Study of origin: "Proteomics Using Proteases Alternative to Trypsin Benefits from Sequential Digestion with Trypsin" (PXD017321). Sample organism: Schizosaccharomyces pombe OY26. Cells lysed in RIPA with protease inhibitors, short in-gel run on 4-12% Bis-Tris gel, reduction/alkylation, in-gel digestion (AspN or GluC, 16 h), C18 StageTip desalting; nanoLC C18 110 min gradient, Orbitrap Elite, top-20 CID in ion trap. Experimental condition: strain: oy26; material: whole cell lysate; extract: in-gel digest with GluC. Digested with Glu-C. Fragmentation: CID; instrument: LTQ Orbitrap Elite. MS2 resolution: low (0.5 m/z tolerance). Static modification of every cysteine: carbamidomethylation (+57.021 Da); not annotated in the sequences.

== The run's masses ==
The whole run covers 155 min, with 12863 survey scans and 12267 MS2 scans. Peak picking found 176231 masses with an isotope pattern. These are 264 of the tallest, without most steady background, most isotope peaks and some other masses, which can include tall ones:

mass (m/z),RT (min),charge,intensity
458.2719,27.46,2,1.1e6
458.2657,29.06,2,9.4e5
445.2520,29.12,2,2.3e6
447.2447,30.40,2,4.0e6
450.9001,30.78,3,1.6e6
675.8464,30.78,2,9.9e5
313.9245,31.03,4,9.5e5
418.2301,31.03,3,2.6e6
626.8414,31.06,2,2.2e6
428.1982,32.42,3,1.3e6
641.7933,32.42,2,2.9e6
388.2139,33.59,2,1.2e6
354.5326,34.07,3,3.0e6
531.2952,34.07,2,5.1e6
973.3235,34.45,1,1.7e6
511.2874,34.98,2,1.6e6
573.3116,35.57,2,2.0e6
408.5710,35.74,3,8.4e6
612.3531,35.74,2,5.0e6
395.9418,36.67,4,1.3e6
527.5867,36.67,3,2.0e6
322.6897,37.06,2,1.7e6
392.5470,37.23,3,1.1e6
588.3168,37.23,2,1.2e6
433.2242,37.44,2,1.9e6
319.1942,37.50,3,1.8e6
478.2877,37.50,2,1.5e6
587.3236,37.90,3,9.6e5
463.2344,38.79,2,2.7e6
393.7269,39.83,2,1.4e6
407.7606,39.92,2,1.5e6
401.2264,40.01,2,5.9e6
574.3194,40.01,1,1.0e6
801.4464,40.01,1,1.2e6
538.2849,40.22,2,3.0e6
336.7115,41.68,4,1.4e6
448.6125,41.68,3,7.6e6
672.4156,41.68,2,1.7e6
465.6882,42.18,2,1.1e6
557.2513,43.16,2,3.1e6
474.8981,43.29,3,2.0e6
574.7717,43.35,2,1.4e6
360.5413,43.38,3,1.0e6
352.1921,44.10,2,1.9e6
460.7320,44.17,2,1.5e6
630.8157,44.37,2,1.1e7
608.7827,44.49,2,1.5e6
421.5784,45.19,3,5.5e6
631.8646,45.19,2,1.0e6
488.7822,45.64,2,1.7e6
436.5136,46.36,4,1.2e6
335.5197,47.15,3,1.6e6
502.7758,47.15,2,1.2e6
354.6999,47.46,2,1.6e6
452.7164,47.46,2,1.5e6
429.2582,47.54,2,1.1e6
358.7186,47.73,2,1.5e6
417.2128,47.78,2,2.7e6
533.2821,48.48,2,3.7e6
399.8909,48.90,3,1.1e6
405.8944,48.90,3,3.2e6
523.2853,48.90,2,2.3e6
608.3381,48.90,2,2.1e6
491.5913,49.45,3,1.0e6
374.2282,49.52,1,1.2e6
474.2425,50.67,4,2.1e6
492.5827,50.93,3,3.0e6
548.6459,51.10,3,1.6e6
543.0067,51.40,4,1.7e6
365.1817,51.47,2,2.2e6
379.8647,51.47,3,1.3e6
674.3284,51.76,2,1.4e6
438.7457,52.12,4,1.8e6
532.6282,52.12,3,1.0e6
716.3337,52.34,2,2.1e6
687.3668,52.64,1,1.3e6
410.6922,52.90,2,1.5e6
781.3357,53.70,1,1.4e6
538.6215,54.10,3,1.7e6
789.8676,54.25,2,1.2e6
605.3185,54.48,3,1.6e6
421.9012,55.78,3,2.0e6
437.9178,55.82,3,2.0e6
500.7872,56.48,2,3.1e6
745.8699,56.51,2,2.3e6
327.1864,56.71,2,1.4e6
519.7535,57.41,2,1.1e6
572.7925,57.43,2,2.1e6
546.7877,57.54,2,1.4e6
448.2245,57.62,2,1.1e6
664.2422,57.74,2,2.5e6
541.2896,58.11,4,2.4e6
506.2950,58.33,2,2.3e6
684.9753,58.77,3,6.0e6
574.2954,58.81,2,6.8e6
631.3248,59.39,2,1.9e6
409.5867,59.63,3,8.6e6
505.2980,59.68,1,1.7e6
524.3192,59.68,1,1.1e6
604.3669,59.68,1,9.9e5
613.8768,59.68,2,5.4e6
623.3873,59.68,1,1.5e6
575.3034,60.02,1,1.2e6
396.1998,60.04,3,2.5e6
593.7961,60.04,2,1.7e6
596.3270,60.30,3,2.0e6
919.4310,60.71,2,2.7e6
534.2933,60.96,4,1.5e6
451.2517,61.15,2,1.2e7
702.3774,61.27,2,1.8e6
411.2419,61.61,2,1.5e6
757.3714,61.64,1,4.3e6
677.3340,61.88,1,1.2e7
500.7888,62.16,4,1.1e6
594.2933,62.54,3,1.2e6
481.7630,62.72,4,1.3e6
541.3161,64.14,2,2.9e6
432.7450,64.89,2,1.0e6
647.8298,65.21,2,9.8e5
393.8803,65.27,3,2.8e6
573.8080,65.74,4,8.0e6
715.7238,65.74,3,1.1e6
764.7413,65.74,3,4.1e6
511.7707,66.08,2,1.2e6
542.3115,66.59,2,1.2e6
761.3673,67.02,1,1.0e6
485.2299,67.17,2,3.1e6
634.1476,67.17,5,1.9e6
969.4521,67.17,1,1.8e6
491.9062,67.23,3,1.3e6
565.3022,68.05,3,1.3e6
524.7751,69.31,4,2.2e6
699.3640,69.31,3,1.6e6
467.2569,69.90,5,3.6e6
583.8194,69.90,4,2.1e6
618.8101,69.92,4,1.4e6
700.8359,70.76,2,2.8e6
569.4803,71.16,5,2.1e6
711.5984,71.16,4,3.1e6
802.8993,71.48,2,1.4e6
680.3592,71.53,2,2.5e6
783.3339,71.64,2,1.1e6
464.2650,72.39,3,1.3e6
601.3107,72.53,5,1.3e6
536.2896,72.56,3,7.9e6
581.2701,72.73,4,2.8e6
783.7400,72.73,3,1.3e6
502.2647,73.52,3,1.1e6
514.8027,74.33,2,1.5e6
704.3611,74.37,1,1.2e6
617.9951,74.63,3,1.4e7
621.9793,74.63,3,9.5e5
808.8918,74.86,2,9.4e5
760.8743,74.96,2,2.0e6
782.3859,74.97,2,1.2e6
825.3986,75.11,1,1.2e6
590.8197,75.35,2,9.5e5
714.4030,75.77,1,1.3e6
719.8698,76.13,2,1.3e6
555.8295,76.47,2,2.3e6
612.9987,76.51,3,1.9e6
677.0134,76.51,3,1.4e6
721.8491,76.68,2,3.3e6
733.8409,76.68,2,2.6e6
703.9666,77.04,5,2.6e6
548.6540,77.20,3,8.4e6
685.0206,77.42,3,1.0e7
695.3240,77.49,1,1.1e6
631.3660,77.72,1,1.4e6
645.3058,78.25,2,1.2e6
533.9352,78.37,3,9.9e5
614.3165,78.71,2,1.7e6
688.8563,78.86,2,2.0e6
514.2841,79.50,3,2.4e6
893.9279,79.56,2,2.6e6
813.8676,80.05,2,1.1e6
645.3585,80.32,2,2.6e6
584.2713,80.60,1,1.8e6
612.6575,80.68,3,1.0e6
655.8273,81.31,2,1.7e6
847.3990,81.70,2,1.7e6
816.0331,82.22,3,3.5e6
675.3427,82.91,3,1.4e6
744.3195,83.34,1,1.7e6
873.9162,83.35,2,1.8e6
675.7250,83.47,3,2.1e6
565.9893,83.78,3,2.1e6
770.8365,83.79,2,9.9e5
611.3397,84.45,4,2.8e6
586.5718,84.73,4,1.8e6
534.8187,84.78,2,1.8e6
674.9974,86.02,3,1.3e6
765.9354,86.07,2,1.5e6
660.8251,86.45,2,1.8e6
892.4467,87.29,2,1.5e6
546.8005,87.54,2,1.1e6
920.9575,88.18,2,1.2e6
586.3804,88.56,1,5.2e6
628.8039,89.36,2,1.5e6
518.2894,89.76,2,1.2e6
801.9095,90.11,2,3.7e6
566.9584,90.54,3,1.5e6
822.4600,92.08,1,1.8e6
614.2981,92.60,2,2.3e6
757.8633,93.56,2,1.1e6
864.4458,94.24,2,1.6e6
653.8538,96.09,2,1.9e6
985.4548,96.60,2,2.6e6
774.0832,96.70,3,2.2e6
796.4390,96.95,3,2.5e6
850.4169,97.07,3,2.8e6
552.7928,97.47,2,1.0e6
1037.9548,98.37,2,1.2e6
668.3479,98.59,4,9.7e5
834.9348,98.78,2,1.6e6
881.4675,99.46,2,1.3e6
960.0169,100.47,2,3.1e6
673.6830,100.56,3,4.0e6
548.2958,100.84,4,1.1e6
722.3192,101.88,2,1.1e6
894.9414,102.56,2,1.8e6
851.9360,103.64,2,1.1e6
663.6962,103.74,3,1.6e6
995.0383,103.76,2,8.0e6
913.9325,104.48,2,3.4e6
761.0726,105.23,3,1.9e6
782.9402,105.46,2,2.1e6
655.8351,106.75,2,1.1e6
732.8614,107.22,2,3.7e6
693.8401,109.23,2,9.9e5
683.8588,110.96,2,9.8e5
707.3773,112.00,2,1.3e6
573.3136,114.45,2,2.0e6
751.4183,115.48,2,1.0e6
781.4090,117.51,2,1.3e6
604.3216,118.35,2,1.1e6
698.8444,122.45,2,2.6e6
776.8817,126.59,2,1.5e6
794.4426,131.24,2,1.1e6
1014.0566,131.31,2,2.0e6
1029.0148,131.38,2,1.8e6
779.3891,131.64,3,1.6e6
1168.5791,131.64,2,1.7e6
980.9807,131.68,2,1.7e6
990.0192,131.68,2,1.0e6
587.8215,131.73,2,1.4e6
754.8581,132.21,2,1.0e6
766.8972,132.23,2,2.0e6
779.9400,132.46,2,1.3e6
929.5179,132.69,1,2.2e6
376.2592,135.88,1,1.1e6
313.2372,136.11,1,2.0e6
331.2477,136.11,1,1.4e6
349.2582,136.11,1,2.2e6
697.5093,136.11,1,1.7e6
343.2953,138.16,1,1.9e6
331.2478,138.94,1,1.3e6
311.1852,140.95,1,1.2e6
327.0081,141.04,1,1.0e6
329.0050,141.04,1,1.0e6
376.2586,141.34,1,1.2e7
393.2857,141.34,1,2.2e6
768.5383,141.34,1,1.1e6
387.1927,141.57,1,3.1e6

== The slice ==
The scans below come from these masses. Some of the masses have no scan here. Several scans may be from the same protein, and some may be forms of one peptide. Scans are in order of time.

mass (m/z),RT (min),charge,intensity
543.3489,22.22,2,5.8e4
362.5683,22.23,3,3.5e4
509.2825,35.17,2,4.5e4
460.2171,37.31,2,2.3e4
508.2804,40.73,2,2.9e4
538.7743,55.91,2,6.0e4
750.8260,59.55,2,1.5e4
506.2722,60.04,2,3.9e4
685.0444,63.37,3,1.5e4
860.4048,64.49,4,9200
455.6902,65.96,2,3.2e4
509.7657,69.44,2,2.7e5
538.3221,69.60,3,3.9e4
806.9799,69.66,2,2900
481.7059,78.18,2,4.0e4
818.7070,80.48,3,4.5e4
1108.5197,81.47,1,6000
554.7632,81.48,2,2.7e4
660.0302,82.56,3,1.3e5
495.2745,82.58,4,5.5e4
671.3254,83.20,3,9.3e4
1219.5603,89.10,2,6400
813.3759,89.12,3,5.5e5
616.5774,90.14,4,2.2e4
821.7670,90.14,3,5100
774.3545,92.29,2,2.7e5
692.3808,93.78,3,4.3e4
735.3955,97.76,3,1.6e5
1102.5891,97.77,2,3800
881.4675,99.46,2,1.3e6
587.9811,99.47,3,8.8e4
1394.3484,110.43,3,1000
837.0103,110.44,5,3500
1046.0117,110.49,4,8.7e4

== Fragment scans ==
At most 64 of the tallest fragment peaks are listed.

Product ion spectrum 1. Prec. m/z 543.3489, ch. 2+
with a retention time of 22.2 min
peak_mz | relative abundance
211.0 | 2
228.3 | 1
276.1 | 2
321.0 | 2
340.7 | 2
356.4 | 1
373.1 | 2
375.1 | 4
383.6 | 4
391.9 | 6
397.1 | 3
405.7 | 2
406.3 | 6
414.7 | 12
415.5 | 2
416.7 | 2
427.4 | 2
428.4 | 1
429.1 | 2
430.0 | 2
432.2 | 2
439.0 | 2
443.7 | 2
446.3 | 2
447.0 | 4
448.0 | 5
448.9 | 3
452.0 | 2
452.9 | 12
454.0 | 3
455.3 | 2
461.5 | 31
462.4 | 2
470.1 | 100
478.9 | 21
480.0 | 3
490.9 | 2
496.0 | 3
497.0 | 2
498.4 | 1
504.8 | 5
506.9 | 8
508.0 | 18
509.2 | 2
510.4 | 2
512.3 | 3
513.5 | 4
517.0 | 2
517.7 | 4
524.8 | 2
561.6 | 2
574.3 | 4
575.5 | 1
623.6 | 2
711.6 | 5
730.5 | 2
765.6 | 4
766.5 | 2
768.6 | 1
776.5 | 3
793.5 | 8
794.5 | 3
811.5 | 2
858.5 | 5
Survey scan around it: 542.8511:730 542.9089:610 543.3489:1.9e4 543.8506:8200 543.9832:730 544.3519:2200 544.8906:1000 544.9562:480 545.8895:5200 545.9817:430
Peptide: ARKRKGLKE 0.99
Explained peaks: 211.0 is b2-NH3 | 276.1 is y2 | 446.3 is y4 | 470.1 is b8++ | 508.0 is y8++ | 512.3 is b4 | 574.3 is y5 | 575.5 is y5 isotope | 793.5 is b7-NH3 | 794.5 is b7-NH3 isotope | 858.5 is y7

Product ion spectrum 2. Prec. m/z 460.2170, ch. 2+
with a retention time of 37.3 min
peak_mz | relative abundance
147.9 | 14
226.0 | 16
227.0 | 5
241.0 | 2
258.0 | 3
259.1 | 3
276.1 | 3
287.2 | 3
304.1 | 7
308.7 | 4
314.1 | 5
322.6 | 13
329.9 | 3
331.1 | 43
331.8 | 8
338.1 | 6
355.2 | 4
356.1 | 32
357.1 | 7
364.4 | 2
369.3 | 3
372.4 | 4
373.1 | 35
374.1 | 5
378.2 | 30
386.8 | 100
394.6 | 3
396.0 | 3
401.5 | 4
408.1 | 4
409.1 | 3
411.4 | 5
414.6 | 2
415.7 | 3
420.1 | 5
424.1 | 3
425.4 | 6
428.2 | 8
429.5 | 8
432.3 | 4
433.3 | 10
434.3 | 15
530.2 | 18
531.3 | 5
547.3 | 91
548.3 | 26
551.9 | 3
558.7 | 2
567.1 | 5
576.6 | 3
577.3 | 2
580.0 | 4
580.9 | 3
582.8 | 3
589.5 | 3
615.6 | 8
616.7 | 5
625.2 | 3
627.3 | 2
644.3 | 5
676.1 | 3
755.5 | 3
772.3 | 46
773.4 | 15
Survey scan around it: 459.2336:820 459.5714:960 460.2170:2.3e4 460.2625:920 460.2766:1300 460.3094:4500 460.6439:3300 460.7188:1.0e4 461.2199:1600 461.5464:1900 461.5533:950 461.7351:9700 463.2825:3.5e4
Peptide: FRENPQE 0.98
Explained peaks: 147.9 is y1 | 287.2 is b2-NH3 | 304.1 is b2 | 322.6 is b5++ | 356.1 is y3-NH3 | 357.1 is y3-NH3 isotope | 373.1 is y3 | 374.1 is y3 isotope | 386.8 is y6++ or b6++ | 433.3 is b3 | 530.2 is b4-NH3 | 531.3 is b4-NH3 isotope | 547.3 is b4 | 548.3 is b4 isotope | 644.3 is b5 | 772.3 is y6 | 773.4 is y6 isotope

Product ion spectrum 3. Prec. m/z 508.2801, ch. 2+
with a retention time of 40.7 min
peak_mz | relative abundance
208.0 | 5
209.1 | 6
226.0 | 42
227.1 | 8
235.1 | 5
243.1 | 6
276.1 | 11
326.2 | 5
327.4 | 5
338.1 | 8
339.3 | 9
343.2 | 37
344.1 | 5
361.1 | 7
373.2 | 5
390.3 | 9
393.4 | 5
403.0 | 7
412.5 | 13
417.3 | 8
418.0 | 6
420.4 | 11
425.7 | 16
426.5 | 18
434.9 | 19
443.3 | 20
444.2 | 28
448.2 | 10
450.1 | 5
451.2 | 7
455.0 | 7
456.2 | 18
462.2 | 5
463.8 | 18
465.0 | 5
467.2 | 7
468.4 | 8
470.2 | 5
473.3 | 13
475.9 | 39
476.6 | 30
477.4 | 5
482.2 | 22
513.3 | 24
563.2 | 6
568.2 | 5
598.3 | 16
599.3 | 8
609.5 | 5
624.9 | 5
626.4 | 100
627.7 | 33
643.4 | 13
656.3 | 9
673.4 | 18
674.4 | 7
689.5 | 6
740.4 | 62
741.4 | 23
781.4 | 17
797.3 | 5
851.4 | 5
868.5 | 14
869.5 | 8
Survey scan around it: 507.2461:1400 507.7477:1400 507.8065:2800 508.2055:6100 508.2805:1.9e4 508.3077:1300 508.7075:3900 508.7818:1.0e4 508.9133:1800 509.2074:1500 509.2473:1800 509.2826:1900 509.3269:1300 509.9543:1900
Peptide: RADLGLNKE 0.99
Explained peaks: 276.1 is y2 | 326.2 is b3-NH3 | 343.2 is b3 | 373.2 is y3-NH3 | 390.3 is y3 | 434.9 is b8++ | 456.2 is b4 | 513.3 is b5 | 598.3 is a6 | 626.4 is b6 | 656.3 is y6-NH3 | 673.4 is y6 | 674.4 is y6 isotope | 740.4 is b7 | 741.4 is b7 isotope | 868.5 is b8 | 869.5 is b8 isotope

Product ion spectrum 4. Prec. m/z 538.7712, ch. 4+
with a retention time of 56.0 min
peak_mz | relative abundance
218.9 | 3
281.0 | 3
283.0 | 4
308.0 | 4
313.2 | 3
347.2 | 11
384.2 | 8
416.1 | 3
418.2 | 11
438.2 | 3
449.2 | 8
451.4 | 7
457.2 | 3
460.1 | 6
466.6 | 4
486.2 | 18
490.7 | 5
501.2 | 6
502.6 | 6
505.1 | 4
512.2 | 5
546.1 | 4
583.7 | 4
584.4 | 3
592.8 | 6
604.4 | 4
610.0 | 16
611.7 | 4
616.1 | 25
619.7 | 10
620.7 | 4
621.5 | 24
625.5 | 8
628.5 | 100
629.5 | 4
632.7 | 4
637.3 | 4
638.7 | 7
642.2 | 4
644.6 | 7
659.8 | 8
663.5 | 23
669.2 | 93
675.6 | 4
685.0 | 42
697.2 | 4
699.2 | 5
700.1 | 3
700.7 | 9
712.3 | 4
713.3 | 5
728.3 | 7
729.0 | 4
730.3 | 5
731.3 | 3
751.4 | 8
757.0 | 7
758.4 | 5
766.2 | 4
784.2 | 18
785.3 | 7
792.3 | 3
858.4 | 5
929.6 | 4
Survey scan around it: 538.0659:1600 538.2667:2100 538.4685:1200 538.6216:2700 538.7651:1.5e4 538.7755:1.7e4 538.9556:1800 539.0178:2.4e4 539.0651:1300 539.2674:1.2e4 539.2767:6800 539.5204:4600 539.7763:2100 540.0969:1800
Peptide: not identified

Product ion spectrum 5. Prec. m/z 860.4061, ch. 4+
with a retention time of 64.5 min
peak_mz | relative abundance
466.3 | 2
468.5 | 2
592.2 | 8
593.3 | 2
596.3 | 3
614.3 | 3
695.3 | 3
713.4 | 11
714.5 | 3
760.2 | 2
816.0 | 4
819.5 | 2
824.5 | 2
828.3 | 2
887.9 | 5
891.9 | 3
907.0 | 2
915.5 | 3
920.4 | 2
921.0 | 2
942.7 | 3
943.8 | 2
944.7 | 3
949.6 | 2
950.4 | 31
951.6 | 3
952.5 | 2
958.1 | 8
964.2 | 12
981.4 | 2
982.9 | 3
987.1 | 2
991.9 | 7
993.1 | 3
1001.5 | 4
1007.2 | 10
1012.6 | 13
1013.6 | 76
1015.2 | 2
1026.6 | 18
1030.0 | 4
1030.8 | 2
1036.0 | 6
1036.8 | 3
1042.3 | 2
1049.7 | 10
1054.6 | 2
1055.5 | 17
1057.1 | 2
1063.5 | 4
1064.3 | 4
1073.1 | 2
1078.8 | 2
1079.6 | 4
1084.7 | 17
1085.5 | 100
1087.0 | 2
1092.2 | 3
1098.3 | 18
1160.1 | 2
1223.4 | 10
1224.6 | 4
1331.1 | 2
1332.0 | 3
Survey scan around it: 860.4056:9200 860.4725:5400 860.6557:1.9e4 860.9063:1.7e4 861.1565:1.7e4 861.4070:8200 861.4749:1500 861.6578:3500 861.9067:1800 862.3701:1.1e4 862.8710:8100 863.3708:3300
Peptide: SVSEPSSM[+15.9949]TALSKSPNKHNRIFMTAEPMSEE 0.50; alternatively SVSEPSSMTALSKSPNKHNRIFM[+15.9949]TAEPMSEE 0.15
Explained peaks, taking the likeliest candidate: 592.2 is y5 | 593.3 is y5 isotope | 713.4 is b20-H2O+++ or b20-NH3+++ | 1098.3 is b30+++ | 1223.4 is y21++

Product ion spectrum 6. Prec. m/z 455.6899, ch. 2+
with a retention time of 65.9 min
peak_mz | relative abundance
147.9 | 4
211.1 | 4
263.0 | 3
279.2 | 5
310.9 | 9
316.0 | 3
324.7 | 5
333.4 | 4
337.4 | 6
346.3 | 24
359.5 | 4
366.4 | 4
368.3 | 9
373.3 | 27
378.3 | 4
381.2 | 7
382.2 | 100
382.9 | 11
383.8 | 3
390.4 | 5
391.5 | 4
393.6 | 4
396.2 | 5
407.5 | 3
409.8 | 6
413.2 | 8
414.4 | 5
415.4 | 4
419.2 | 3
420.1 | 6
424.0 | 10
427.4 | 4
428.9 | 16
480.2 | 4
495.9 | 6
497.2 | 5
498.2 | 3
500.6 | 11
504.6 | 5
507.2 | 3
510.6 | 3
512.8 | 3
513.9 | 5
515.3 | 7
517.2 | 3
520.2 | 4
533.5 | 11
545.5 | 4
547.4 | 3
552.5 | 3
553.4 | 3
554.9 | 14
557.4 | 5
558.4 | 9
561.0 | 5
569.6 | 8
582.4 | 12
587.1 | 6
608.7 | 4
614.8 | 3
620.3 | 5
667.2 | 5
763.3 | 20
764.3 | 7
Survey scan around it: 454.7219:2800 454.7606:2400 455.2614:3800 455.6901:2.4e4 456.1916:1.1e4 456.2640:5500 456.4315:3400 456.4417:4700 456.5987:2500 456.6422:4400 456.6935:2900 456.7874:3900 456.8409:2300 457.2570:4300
Peptide: no confident match

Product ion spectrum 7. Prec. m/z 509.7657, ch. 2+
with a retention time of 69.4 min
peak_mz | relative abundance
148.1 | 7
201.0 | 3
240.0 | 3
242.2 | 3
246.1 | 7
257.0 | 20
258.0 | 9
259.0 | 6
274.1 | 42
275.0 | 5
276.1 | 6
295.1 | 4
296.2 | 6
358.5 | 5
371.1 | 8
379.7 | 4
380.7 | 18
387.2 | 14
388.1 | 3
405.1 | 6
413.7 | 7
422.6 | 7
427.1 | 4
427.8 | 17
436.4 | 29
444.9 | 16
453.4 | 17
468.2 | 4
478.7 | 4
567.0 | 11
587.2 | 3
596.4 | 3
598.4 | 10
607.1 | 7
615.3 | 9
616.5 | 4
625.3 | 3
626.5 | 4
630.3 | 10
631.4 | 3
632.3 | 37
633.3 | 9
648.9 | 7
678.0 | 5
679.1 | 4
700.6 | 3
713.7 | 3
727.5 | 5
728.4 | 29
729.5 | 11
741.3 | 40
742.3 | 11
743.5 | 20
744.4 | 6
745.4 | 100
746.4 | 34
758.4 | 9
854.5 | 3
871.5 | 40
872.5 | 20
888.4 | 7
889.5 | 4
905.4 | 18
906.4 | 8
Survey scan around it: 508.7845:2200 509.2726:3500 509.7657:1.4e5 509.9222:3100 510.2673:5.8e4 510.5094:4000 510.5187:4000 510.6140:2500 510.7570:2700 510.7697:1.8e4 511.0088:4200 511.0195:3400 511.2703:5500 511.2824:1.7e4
Peptide: ICLKDLQE 0.99
Explained peaks: 148.1 is y1 | 246.1 is a2 | 274.1 is b2 | 276.1 is y2 | 371.1 is y3-H2O | 387.2 is b3 | 388.1 is b3 isotope | 436.4 is b7++ | 453.4 is y7++ | 615.3 is y5-NH3 | 616.5 is y5-NH3 isotope | 630.3 is b5 | 631.4 is b5 isotope | 632.3 is y5 | 633.3 is y5 isotope | 727.5 is y6-H2O | 728.4 is y6-NH3 | 729.5 is y6-NH3 isotope | 743.5 is b6 | 744.4 is b6 isotope | 745.4 is y6 | 746.4 is y6 isotope | 854.5 is b7-NH3 | 871.5 is b7 | 872.5 is b7 isotope | 888.4 is y7-NH3 | 889.5 is y7-NH3 isotope | 905.4 is y7 | 906.4 is y7 isotope

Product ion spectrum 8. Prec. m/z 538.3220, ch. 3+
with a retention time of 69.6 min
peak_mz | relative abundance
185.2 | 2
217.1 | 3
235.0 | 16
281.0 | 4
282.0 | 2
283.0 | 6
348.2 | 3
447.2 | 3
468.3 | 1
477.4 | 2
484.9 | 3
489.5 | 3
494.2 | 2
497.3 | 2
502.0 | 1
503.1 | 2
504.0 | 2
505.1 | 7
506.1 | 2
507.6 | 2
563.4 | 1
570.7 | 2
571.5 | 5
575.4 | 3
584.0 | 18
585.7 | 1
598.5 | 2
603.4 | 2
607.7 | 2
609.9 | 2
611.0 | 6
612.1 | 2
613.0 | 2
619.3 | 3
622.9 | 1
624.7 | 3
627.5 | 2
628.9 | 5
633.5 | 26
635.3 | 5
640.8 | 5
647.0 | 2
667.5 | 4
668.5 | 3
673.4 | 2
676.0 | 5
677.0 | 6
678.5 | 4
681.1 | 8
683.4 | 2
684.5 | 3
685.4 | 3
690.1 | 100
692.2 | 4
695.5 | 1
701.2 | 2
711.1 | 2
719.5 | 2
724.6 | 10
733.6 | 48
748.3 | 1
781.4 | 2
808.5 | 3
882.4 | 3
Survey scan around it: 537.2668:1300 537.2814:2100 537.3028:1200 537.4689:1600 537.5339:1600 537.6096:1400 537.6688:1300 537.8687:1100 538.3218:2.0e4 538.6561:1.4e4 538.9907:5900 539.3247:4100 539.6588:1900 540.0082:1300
Peptide: VIKETPLTKGVVISE 0.99
Explained peaks: 217.1 is y2-H2O | 235.0 is y2 | 348.2 is y3 | 447.2 is y4 | 571.5 is b5 | 584.0 is b11++ | 603.4 is y6 | 633.5 is b12++ | 681.1 is b13-H2O++ | 690.1 is b13++ | 724.6 is b14-H2O++ | 733.6 is b14++ | 882.4 is b8

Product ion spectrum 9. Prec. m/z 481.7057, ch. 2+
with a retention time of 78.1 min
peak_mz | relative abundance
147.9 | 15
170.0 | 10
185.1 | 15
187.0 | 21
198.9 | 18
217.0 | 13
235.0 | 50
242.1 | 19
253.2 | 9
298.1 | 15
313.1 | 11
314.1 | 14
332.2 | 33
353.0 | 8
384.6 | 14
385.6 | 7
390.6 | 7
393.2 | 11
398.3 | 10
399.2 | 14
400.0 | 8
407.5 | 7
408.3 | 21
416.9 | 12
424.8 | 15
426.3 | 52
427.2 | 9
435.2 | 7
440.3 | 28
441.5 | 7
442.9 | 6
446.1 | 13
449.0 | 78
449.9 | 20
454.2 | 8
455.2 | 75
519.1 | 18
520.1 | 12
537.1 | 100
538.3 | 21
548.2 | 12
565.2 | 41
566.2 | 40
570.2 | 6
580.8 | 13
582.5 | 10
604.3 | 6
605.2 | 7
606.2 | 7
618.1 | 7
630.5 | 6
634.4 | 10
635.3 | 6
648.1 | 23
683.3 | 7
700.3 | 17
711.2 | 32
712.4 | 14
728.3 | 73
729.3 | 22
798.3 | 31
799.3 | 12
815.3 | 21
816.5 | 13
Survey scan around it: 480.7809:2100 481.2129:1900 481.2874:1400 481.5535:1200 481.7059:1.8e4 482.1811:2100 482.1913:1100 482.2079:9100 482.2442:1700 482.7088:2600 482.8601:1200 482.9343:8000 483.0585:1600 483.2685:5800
Peptide: no peptide assigned

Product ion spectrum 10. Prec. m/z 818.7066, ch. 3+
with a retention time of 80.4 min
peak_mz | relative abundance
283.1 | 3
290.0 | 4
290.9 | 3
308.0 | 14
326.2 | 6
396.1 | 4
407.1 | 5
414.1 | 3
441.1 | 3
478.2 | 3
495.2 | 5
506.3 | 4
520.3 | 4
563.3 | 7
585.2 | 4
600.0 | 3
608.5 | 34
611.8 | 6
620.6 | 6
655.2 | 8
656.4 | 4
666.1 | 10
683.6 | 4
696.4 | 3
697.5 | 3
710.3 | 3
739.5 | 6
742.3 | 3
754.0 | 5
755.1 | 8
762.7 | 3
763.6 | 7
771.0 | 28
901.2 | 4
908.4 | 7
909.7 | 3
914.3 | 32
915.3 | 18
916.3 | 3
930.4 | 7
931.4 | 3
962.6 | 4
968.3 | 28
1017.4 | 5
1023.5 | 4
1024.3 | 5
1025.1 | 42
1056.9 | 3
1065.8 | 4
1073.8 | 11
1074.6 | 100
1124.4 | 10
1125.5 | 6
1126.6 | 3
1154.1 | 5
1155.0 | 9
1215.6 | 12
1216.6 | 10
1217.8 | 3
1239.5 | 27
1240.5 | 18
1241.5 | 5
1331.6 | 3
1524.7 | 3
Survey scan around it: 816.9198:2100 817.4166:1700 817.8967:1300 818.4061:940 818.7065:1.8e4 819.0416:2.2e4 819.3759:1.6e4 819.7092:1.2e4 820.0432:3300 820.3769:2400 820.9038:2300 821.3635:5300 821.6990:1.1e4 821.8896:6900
Peptide: HWSPM[+15.9949]SGDPLDPTSKPGQIVCE 0.90
Explained peaks: 290.0 is y2-H2O | 308.0 is y2 | 407.1 is y3 | 506.3 is b9++ | 520.3 is y4 | 608.5 is y11++ | 655.2 is b5 | 656.4 is b5 isotope | 666.1 is y12++ | 742.3 is b6 | 771.0 is y14++ | 914.3 is b8 | 915.3 is b8 isotope | 930.4 is y8 | 931.4 is y8 isotope | 968.3 is b18++ | 1017.4 is y9 | 1056.9 is y20-H2O++ | 1073.8 is b20++ | 1124.4 is b10 | 1125.5 is b10 isotope | 1154.1 is b21++ | 1215.6 is y11 | 1216.6 is y11 isotope | 1239.5 is b11 | 1240.5 is b11 isotope | 1524.7 is b14

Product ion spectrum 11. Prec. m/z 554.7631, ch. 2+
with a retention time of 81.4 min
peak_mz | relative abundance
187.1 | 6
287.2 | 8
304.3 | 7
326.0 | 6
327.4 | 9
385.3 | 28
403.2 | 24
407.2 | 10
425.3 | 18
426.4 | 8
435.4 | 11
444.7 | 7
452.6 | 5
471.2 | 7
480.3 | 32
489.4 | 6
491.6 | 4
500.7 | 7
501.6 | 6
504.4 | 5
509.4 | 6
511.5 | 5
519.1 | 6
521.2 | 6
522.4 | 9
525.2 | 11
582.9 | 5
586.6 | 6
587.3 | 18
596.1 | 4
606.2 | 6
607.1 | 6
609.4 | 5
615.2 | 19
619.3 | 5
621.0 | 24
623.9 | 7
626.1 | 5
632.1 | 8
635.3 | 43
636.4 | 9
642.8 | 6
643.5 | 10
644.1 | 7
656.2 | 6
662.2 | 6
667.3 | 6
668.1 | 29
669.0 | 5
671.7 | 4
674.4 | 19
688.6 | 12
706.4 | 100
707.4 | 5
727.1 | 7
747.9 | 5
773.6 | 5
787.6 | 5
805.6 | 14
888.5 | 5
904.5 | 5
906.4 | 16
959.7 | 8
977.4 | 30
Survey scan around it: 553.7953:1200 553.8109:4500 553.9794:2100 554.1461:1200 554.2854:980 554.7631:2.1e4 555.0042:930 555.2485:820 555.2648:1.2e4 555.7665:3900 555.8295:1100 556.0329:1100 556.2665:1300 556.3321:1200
Peptide: SVSEPSSMTAL 0.99
Explained peaks: 187.1 is b2 | 304.3 is y3 | 385.3 is b4-H2O | 403.2 is b4 | 435.4 is y4 | 522.4 is y5 | 587.3 is b6 | 609.4 is y6 | 674.4 is b7 | 706.4 is y7 | 707.4 is y7 isotope | 888.5 is b9-H2O | 904.5 is y9-H2O | 906.4 is b9 | 977.4 is b10

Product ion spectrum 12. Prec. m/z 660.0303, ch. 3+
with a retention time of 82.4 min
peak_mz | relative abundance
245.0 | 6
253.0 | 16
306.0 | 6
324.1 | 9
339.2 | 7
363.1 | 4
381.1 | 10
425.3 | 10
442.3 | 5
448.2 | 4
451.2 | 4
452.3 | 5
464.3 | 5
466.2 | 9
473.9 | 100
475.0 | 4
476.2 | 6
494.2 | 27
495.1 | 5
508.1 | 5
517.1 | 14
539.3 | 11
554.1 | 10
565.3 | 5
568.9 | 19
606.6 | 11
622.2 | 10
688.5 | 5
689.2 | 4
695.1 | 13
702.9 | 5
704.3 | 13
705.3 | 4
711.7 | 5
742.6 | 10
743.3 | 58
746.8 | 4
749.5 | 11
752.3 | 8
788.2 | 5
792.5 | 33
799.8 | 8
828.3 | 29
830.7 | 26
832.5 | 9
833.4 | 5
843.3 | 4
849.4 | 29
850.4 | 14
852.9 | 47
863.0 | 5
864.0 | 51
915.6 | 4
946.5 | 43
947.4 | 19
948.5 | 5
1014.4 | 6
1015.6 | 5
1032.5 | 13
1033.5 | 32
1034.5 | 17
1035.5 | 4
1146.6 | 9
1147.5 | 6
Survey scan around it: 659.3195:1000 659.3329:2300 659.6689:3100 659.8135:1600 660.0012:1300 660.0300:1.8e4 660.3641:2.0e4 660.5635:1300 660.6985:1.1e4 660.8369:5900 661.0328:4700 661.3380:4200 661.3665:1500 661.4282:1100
Peptide: DHAGIPLKISPPVVSYRE 0.99
Explained peaks: 253.0 is b2 | 306.0 is b3-H2O | 324.1 is b3 | 363.1 is b4-H2O | 381.1 is b4 | 425.3 is y7++ | 464.3 is b9-H2O++ | 466.2 is a5 | 476.2 is b5-H2O | 494.2 is b5 | 495.1 is b5 isotope | 517.1 is b10++ or y9++ | 554.1 is y4 | 704.3 is b7 | 705.3 is b7 isotope | 743.3 is y13++ | 752.3 is y6 | 799.8 is y14++ | 828.3 is y15++ | 832.5 is b8 | 833.4 is b8 isotope | 849.4 is y7 | 850.4 is y7 isotope | 864.0 is y16++ | 946.5 is y8 | 947.4 is y8 isotope | 1032.5 is b10 | 1033.5 is y9 | 1034.5 is y9 isotope | 1146.6 is y10 | 1147.5 is y10 isotope

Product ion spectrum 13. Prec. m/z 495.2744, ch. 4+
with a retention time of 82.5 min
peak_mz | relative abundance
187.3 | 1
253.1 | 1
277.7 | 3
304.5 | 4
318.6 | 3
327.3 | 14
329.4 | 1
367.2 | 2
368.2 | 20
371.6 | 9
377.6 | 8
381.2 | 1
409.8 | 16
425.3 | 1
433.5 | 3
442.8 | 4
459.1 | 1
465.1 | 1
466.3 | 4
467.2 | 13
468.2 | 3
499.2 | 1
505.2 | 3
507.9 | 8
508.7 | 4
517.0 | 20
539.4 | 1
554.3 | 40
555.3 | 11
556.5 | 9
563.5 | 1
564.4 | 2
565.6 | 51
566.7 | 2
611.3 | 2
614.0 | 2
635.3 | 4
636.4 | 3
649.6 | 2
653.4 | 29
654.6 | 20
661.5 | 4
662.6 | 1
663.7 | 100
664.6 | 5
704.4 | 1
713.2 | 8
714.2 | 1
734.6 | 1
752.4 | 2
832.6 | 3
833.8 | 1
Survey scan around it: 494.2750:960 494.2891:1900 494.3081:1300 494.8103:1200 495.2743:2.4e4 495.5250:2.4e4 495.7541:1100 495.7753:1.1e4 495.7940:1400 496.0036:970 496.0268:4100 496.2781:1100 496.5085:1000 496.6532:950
Peptide: DHAGIPLKISPPVVSYRE 0.99
Explained peaks: 277.7 is y4++ | 327.3 is y5++ | 409.8 is b12+++ | 466.3 is a5 | 467.2 is y3 | 468.2 is y3 isotope | 507.9 is b10-H2O++ | 517.0 is b10++ | 554.3 is y4 | 555.3 is y4 isotope | 565.6 is b11++ | 614.0 is b12++ | 635.3 is y5-H2O | 653.4 is y5 | 663.7 is b13++ | 713.2 is b14++ | 832.6 is b8

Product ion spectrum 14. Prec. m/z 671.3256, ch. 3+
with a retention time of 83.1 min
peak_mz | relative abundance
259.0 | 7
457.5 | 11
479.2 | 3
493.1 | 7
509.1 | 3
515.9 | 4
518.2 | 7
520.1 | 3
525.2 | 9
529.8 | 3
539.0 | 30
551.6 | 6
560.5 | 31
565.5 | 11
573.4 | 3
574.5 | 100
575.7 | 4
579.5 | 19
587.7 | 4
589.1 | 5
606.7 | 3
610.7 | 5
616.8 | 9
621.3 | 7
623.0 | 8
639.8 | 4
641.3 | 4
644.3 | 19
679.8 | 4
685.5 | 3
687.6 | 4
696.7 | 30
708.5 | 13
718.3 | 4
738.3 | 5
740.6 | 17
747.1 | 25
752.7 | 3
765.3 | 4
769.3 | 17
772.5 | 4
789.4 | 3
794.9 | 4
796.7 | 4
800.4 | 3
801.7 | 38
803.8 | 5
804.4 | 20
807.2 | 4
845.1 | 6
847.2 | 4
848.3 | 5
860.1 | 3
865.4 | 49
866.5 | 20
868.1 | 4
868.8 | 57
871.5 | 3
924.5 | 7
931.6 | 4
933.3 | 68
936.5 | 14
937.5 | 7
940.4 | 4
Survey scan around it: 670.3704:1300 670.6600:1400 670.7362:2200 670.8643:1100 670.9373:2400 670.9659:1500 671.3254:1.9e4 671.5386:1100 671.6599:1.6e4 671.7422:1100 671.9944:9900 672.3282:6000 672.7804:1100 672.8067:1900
Peptide: unassigned

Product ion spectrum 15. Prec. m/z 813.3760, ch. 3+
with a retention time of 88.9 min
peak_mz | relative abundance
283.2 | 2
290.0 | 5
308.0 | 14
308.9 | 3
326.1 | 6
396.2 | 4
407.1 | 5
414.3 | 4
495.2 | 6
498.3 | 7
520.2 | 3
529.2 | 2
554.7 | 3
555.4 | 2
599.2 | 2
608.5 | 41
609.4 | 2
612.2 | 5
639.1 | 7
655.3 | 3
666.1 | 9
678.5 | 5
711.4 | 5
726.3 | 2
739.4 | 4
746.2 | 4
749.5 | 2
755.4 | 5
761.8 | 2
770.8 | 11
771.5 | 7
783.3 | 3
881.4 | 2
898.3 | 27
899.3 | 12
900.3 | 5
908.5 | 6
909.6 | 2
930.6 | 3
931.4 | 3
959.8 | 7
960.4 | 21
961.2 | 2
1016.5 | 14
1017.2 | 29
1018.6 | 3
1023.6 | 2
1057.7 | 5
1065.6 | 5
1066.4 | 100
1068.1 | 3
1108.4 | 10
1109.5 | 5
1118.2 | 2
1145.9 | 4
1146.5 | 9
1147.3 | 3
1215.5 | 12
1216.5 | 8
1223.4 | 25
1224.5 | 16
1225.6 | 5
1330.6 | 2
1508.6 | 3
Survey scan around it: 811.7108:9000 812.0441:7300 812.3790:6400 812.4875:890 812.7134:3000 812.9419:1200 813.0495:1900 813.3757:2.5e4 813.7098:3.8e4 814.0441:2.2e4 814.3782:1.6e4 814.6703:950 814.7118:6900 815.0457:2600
Relative to scan 10, the neutral mass is about 15.99 Da lighter. Recurring here: scan 10's y2, y3, y4, y11, y11++, y12++ and y14++. Shifted by that mass, divided by the ion's charge: scan 10's b5 to 639.1, b6 to 726.3, b8 to 898.3, b9++ to 498.3, b10 to 1108.4.
Peptide: HWSPMSGDPLDPTSKPGQIVCE 0.99
Explained peaks: 290.0 is y2-H2O | 308.0 is y2 | 407.1 is y3 | 498.3 is b9++ | 520.2 is y4 | 554.7 is b10++ | 608.5 is y11++ | 612.2 is b11++ | 639.1 is b5 | 666.1 is y12++ | 711.4 is b13++ | 726.3 is b6 | 770.8 is y14++ | 783.3 is b7 | 898.3 is b8 | 899.3 is b8 isotope | 960.4 is b18++ | 1016.5 is b19++ | 1066.4 is b20++ | 1108.4 is b10 | 1109.5 is b10 isotope | 1146.5 is b21++ | 1215.5 is y11 | 1216.5 is y11 isotope | 1223.4 is b11 | 1224.5 is b11 isotope | 1330.6 is y12 | 1508.6 is b14

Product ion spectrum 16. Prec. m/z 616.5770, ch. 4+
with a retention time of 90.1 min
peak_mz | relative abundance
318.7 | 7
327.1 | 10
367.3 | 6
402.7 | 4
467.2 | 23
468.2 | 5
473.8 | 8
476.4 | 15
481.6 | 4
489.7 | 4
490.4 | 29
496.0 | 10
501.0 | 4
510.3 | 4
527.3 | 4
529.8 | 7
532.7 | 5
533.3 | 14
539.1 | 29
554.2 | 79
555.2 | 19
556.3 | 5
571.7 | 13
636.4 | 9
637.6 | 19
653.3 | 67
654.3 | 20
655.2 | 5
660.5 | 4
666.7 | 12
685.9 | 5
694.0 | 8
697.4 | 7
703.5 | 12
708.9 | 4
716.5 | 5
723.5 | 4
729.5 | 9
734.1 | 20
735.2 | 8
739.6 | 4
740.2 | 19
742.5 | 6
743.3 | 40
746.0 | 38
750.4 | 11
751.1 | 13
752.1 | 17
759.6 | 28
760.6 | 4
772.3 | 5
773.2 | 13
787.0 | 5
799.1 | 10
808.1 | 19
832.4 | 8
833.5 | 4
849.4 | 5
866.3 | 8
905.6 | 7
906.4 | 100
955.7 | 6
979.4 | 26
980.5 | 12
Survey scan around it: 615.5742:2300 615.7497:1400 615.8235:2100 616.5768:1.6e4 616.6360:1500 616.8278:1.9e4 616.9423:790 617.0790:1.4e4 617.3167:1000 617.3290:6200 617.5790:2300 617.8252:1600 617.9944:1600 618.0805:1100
Against scan 12, the neutral mass is about 485.21 Da heavier. Shared peaks include that scan's y4, y7 and y13++. Shifted by that mass: scan 12's b4 to 866.3 (b8 here), b5 to 979.4 (b9 here).
Peptide: DLQEDHAGIPLKISPPVVSYRE 0.99
Explained peaks: 327.1 is y5++ | 467.2 is y3 | 473.8 is y8++ | 490.4 is b9++ | 539.1 is b15+++ or b10++ | 554.2 is y4 | 555.2 is y4 isotope | 637.6 is b18+++ or y11++ | 653.3 is y5 | 654.3 is y5 isotope | 666.7 is b19+++ | 734.1 is y13-H2O++ | 743.3 is y13++ | 746.0 is y20+++ | 750.4 is b14-H2O++ | 759.6 is b14++ | 808.1 is b15++ | 832.4 is y7-NH3 | 833.5 is y7-NH3 isotope | 849.4 is y7 | 866.3 is b8 | 906.4 is b17++ | 955.7 is b18++ | 979.4 is b9 | 980.5 is b9 isotope

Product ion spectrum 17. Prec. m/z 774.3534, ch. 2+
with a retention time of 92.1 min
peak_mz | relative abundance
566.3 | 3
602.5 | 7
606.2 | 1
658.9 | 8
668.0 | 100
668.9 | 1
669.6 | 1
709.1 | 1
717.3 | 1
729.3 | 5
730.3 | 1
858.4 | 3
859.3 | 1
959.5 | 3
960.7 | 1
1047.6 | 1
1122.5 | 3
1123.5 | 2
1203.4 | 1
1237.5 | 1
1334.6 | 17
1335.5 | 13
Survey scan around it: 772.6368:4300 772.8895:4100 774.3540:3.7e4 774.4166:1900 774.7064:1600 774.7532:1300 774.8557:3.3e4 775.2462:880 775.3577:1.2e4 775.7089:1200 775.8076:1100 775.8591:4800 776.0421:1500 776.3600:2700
Peptide: NVPDYTEYYDRL 0.99
Explained peaks: 566.3 is y4 | 658.9 is y10-H2O++ | 668.0 is y10++ | 729.3 is y5 | 730.3 is y5 isotope | 858.4 is y6 | 859.3 is y6 isotope | 959.5 is y7 | 1122.5 is y8 | 1123.5 is y8 isotope | 1334.6 is y10 | 1335.5 is y10 isotope

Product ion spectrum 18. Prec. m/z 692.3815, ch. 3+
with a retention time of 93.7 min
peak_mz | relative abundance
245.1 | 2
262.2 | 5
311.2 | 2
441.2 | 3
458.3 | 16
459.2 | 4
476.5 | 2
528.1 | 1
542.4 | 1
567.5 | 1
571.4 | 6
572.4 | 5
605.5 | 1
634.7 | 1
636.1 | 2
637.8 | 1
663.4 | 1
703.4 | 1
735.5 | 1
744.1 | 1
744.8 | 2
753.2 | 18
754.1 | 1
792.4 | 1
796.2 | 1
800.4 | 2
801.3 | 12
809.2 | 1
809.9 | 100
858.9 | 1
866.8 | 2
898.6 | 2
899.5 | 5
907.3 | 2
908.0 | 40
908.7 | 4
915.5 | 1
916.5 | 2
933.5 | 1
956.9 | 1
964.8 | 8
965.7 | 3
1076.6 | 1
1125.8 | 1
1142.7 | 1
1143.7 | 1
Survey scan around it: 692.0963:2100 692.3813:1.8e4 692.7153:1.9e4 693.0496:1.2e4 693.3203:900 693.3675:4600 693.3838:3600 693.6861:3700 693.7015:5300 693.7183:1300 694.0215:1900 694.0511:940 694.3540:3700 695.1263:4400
Peptide: QRVGTPLYNIKAYLPVNE 0.99
Explained peaks: 262.2 is y2 | 458.3 is y4 | 459.2 is y4 isotope | 571.4 is y5 | 753.2 is b13++ | 800.4 is b14-H2O++ | 809.9 is b14++ | 908.0 is b16++ | 964.8 is b17++

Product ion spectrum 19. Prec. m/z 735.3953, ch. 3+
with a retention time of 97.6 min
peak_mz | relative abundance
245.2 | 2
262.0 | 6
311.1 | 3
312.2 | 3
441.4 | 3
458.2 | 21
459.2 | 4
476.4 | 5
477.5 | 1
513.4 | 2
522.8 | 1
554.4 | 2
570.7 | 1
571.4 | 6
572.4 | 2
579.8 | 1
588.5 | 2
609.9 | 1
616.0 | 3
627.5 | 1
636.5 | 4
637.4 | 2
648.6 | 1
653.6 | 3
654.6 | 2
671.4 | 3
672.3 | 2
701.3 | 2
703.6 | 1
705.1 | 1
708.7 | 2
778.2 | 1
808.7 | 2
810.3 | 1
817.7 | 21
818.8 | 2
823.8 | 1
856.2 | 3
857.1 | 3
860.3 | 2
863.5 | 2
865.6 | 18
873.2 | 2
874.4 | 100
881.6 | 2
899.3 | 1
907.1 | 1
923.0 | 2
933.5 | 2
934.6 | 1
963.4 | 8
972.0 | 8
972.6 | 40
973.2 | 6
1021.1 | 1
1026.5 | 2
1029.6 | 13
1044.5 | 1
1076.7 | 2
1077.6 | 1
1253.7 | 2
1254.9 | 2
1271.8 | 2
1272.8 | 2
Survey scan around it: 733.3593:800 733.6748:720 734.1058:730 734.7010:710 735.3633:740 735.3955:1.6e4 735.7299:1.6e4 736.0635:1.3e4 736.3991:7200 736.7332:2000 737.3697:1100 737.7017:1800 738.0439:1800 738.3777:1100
Against scan 18, this peptide measures about 129.04 Da heavier. Recurring here: scan 18's y2, y4 and y5. Shifted by that mass, divided by the ion's charge: scan 18's b13++ to 817.7 (b14++ here), b14++ to 874.4 (b15++ here).
Peptide: EQRVGTPLYNIKAYLPVNE 0.99
Explained peaks: 262.0 is y2 | 458.2 is y4 | 459.2 is y4 isotope | 571.4 is y5 | 572.4 is y5 isotope | 636.5 is b11++ | 671.4 is b6 | 672.3 is b6 isotope | 817.7 is b14++ | 874.4 is b15++ | 972.0 is b17++ | 1271.8 is b11

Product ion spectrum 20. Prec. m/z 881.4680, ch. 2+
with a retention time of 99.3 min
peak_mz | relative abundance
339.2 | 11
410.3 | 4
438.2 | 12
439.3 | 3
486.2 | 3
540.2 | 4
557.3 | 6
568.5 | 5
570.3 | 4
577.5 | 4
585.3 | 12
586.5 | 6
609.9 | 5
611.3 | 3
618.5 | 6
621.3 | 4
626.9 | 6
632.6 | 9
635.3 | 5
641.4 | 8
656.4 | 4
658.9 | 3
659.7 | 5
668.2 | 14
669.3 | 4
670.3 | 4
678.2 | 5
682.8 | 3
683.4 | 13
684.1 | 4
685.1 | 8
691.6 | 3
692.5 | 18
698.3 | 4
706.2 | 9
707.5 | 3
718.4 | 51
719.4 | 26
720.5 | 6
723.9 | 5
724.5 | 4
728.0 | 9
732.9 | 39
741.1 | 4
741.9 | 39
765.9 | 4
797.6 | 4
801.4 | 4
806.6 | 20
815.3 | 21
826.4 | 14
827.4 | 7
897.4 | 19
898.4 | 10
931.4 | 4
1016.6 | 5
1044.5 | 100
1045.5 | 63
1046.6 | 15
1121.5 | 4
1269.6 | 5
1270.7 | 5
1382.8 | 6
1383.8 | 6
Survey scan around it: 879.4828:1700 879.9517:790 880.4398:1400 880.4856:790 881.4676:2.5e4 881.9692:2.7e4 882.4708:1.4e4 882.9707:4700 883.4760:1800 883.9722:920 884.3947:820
Peptide: LRQATAGQAFPQLVFD 0.99
Explained peaks: 570.3 is b5 | 621.3 is y5 | 641.4 is b6 | 698.3 is b7 | 718.4 is y6 | 719.4 is y6 isotope | 741.9 is b14++ | 826.4 is b8 | 827.4 is b8 isotope | 897.4 is b9 | 898.4 is b9 isotope | 1016.6 is a10 | 1044.5 is b10 | 1045.5 is b10 isotope | 1121.5 is y10 | 1269.6 is b12 | 1270.7 is b12 isotope | 1382.8 is b13 | 1383.8 is b13 isotope

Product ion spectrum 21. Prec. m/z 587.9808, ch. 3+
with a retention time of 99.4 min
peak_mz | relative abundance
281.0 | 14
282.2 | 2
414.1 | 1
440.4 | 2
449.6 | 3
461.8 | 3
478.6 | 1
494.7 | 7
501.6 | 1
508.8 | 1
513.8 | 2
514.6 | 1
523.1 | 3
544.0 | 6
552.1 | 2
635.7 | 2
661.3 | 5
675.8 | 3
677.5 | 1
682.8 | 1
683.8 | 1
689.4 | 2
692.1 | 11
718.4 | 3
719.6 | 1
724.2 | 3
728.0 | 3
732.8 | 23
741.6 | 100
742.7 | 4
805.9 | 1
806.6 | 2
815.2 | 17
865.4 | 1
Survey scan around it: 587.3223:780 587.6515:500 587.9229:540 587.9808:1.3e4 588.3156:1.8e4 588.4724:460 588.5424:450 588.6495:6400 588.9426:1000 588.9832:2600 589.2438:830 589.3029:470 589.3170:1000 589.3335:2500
Peptide: LRQATAGQAFPQLVFD 0.90
Explained peaks: 281.0 is y2 | 440.4 is b9-H2O++ | 513.8 is b10-H2O++ | 523.1 is b10++ | 692.1 is b13++ | 718.4 is y6 | 732.8 is b14-H2O++ or b14-NH3++ | 741.6 is b14++ | 815.2 is b15++

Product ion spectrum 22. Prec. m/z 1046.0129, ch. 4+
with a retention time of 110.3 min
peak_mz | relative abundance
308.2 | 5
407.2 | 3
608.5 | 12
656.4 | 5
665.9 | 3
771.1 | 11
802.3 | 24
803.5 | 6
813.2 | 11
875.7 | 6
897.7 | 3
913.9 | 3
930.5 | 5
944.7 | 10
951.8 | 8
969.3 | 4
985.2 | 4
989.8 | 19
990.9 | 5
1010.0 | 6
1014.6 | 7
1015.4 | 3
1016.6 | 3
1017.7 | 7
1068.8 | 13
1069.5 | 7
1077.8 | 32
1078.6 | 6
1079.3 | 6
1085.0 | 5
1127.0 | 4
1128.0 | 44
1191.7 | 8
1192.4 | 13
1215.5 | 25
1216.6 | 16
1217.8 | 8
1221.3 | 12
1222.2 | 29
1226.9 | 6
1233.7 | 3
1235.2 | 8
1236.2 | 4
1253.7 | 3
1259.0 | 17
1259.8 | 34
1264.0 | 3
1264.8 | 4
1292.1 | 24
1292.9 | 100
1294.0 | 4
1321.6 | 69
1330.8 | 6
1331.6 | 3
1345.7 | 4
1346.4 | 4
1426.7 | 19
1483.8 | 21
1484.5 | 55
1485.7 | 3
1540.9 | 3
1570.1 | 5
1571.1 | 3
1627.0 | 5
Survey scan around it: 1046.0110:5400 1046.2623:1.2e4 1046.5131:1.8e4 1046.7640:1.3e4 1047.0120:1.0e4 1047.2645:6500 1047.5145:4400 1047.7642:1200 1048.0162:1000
Compared with scan 15, this peptide measures about 1742.92 Da heavier. Recurring here: scan 15's y2, y3, y11, y11++, y12, y12++ and y14++. Shifted by that mass, divided by the ion's charge: scan 15's b11++ to 1483.8 (b27++ here).
Peptide: LRQATAGQAFPQLVFDHWSPMSGDPLDPTSKPGQIVCE 0.90
Explained peaks: 308.2 is y2 | 407.2 is y3 | 608.5 is y11++ | 665.9 is y12++ | 771.1 is y14++ | 802.3 is y7 | 803.5 is y7 isotope | 897.7 is b9 | 930.5 is y8 | 989.8 is b27+++ | 1014.6 is y19++ | 1017.7 is y9 | 1068.8 is b19-H2O++ | 1077.8 is b19++ | 1191.7 is b21++ | 1215.5 is y11 | 1216.6 is y11 isotope | 1221.3 is b34+++ | 1235.2 is b22++ | 1259.0 is b35+++ | 1292.1 is b36+++ | 1321.6 is b24++ | 1330.8 is y12 | 1331.6 is y12 isotope | 1426.7 is y13-NH3 or b26++ | 1483.8 is b27++ | 1540.9 is y14

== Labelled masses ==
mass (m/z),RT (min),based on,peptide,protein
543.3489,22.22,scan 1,ARKRKGLKE,eft201
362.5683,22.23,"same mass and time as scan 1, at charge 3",ARKRKGLKE,eft201
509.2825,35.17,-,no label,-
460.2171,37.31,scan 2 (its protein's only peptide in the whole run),FRENPQE,ubc15 (rests on one peptide)
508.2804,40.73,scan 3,RADLGLNKE,SPBC1677.03c
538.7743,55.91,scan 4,no label,-
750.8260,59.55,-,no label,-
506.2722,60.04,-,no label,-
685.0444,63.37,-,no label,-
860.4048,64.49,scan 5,SVSEPSSM[+15.9949]TALSKSPNKHNRIFMTAEPMSEE (only a guess),"eft201, if the peptide is right"
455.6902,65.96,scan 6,no label,-
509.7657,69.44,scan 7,ICLKDLQE,eft201
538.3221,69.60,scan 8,VIKETPLTKGVVISE,SPBC1677.03c
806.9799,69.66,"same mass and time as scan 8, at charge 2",VIKETPLTKGVVISE,SPBC1677.03c
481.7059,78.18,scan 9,no label,-
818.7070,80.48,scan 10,HWSPM[+15.9949]SGDPLDPTSKPGQIVCE,eft201
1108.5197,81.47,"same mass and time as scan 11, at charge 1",SVSEPSSMTAL,eft201
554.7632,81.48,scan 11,SVSEPSSMTAL,eft201
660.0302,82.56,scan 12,DHAGIPLKISPPVVSYRE,eft201
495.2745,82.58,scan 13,DHAGIPLKISPPVVSYRE,eft201
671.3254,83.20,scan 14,no label,-
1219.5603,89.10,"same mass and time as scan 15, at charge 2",HWSPMSGDPLDPTSKPGQIVCE,eft201
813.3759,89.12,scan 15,HWSPMSGDPLDPTSKPGQIVCE,eft201
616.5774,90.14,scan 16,DLQEDHAGIPLKISPPVVSYRE,eft201
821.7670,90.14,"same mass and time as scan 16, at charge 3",DLQEDHAGIPLKISPPVVSYRE,eft201
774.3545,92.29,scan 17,NVPDYTEYYDRL,eft201
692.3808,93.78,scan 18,QRVGTPLYNIKAYLPVNE,eft201
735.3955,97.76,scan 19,EQRVGTPLYNIKAYLPVNE,eft201
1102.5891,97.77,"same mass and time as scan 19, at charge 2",EQRVGTPLYNIKAYLPVNE,eft201
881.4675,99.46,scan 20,LRQATAGQAFPQLVFD,eft201
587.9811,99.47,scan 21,LRQATAGQAFPQLVFD,eft201
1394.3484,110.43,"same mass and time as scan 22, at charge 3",LRQATAGQAFPQLVFDHWSPMSGDPLDPTSKPGQIVCE,eft201
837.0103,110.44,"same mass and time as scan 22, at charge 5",LRQATAGQAFPQLVFDHWSPMSGDPLDPTSKPGQIVCE,eft201
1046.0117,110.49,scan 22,LRQATAGQAFPQLVFDHWSPMSGDPLDPTSKPGQIVCE,eft201

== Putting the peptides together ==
- Scans 1, 7, 10, 11, 12, 13, 15, 16, 17, 18, 19, 20, 21 and 22: 11 peptides of Elongation factor 2 (eft201, O14460). These scans cover residues 540-576, 758-776 and 784-842 of its 842 residues. Scan 5 may belong here too.
- Scans 3 and 8: 2 peptides of Threonine dehydratase, mitochondrial (SPBC1677.03c, O94634). These scans cover residues 110-124 and 416-424 of its 600 residues.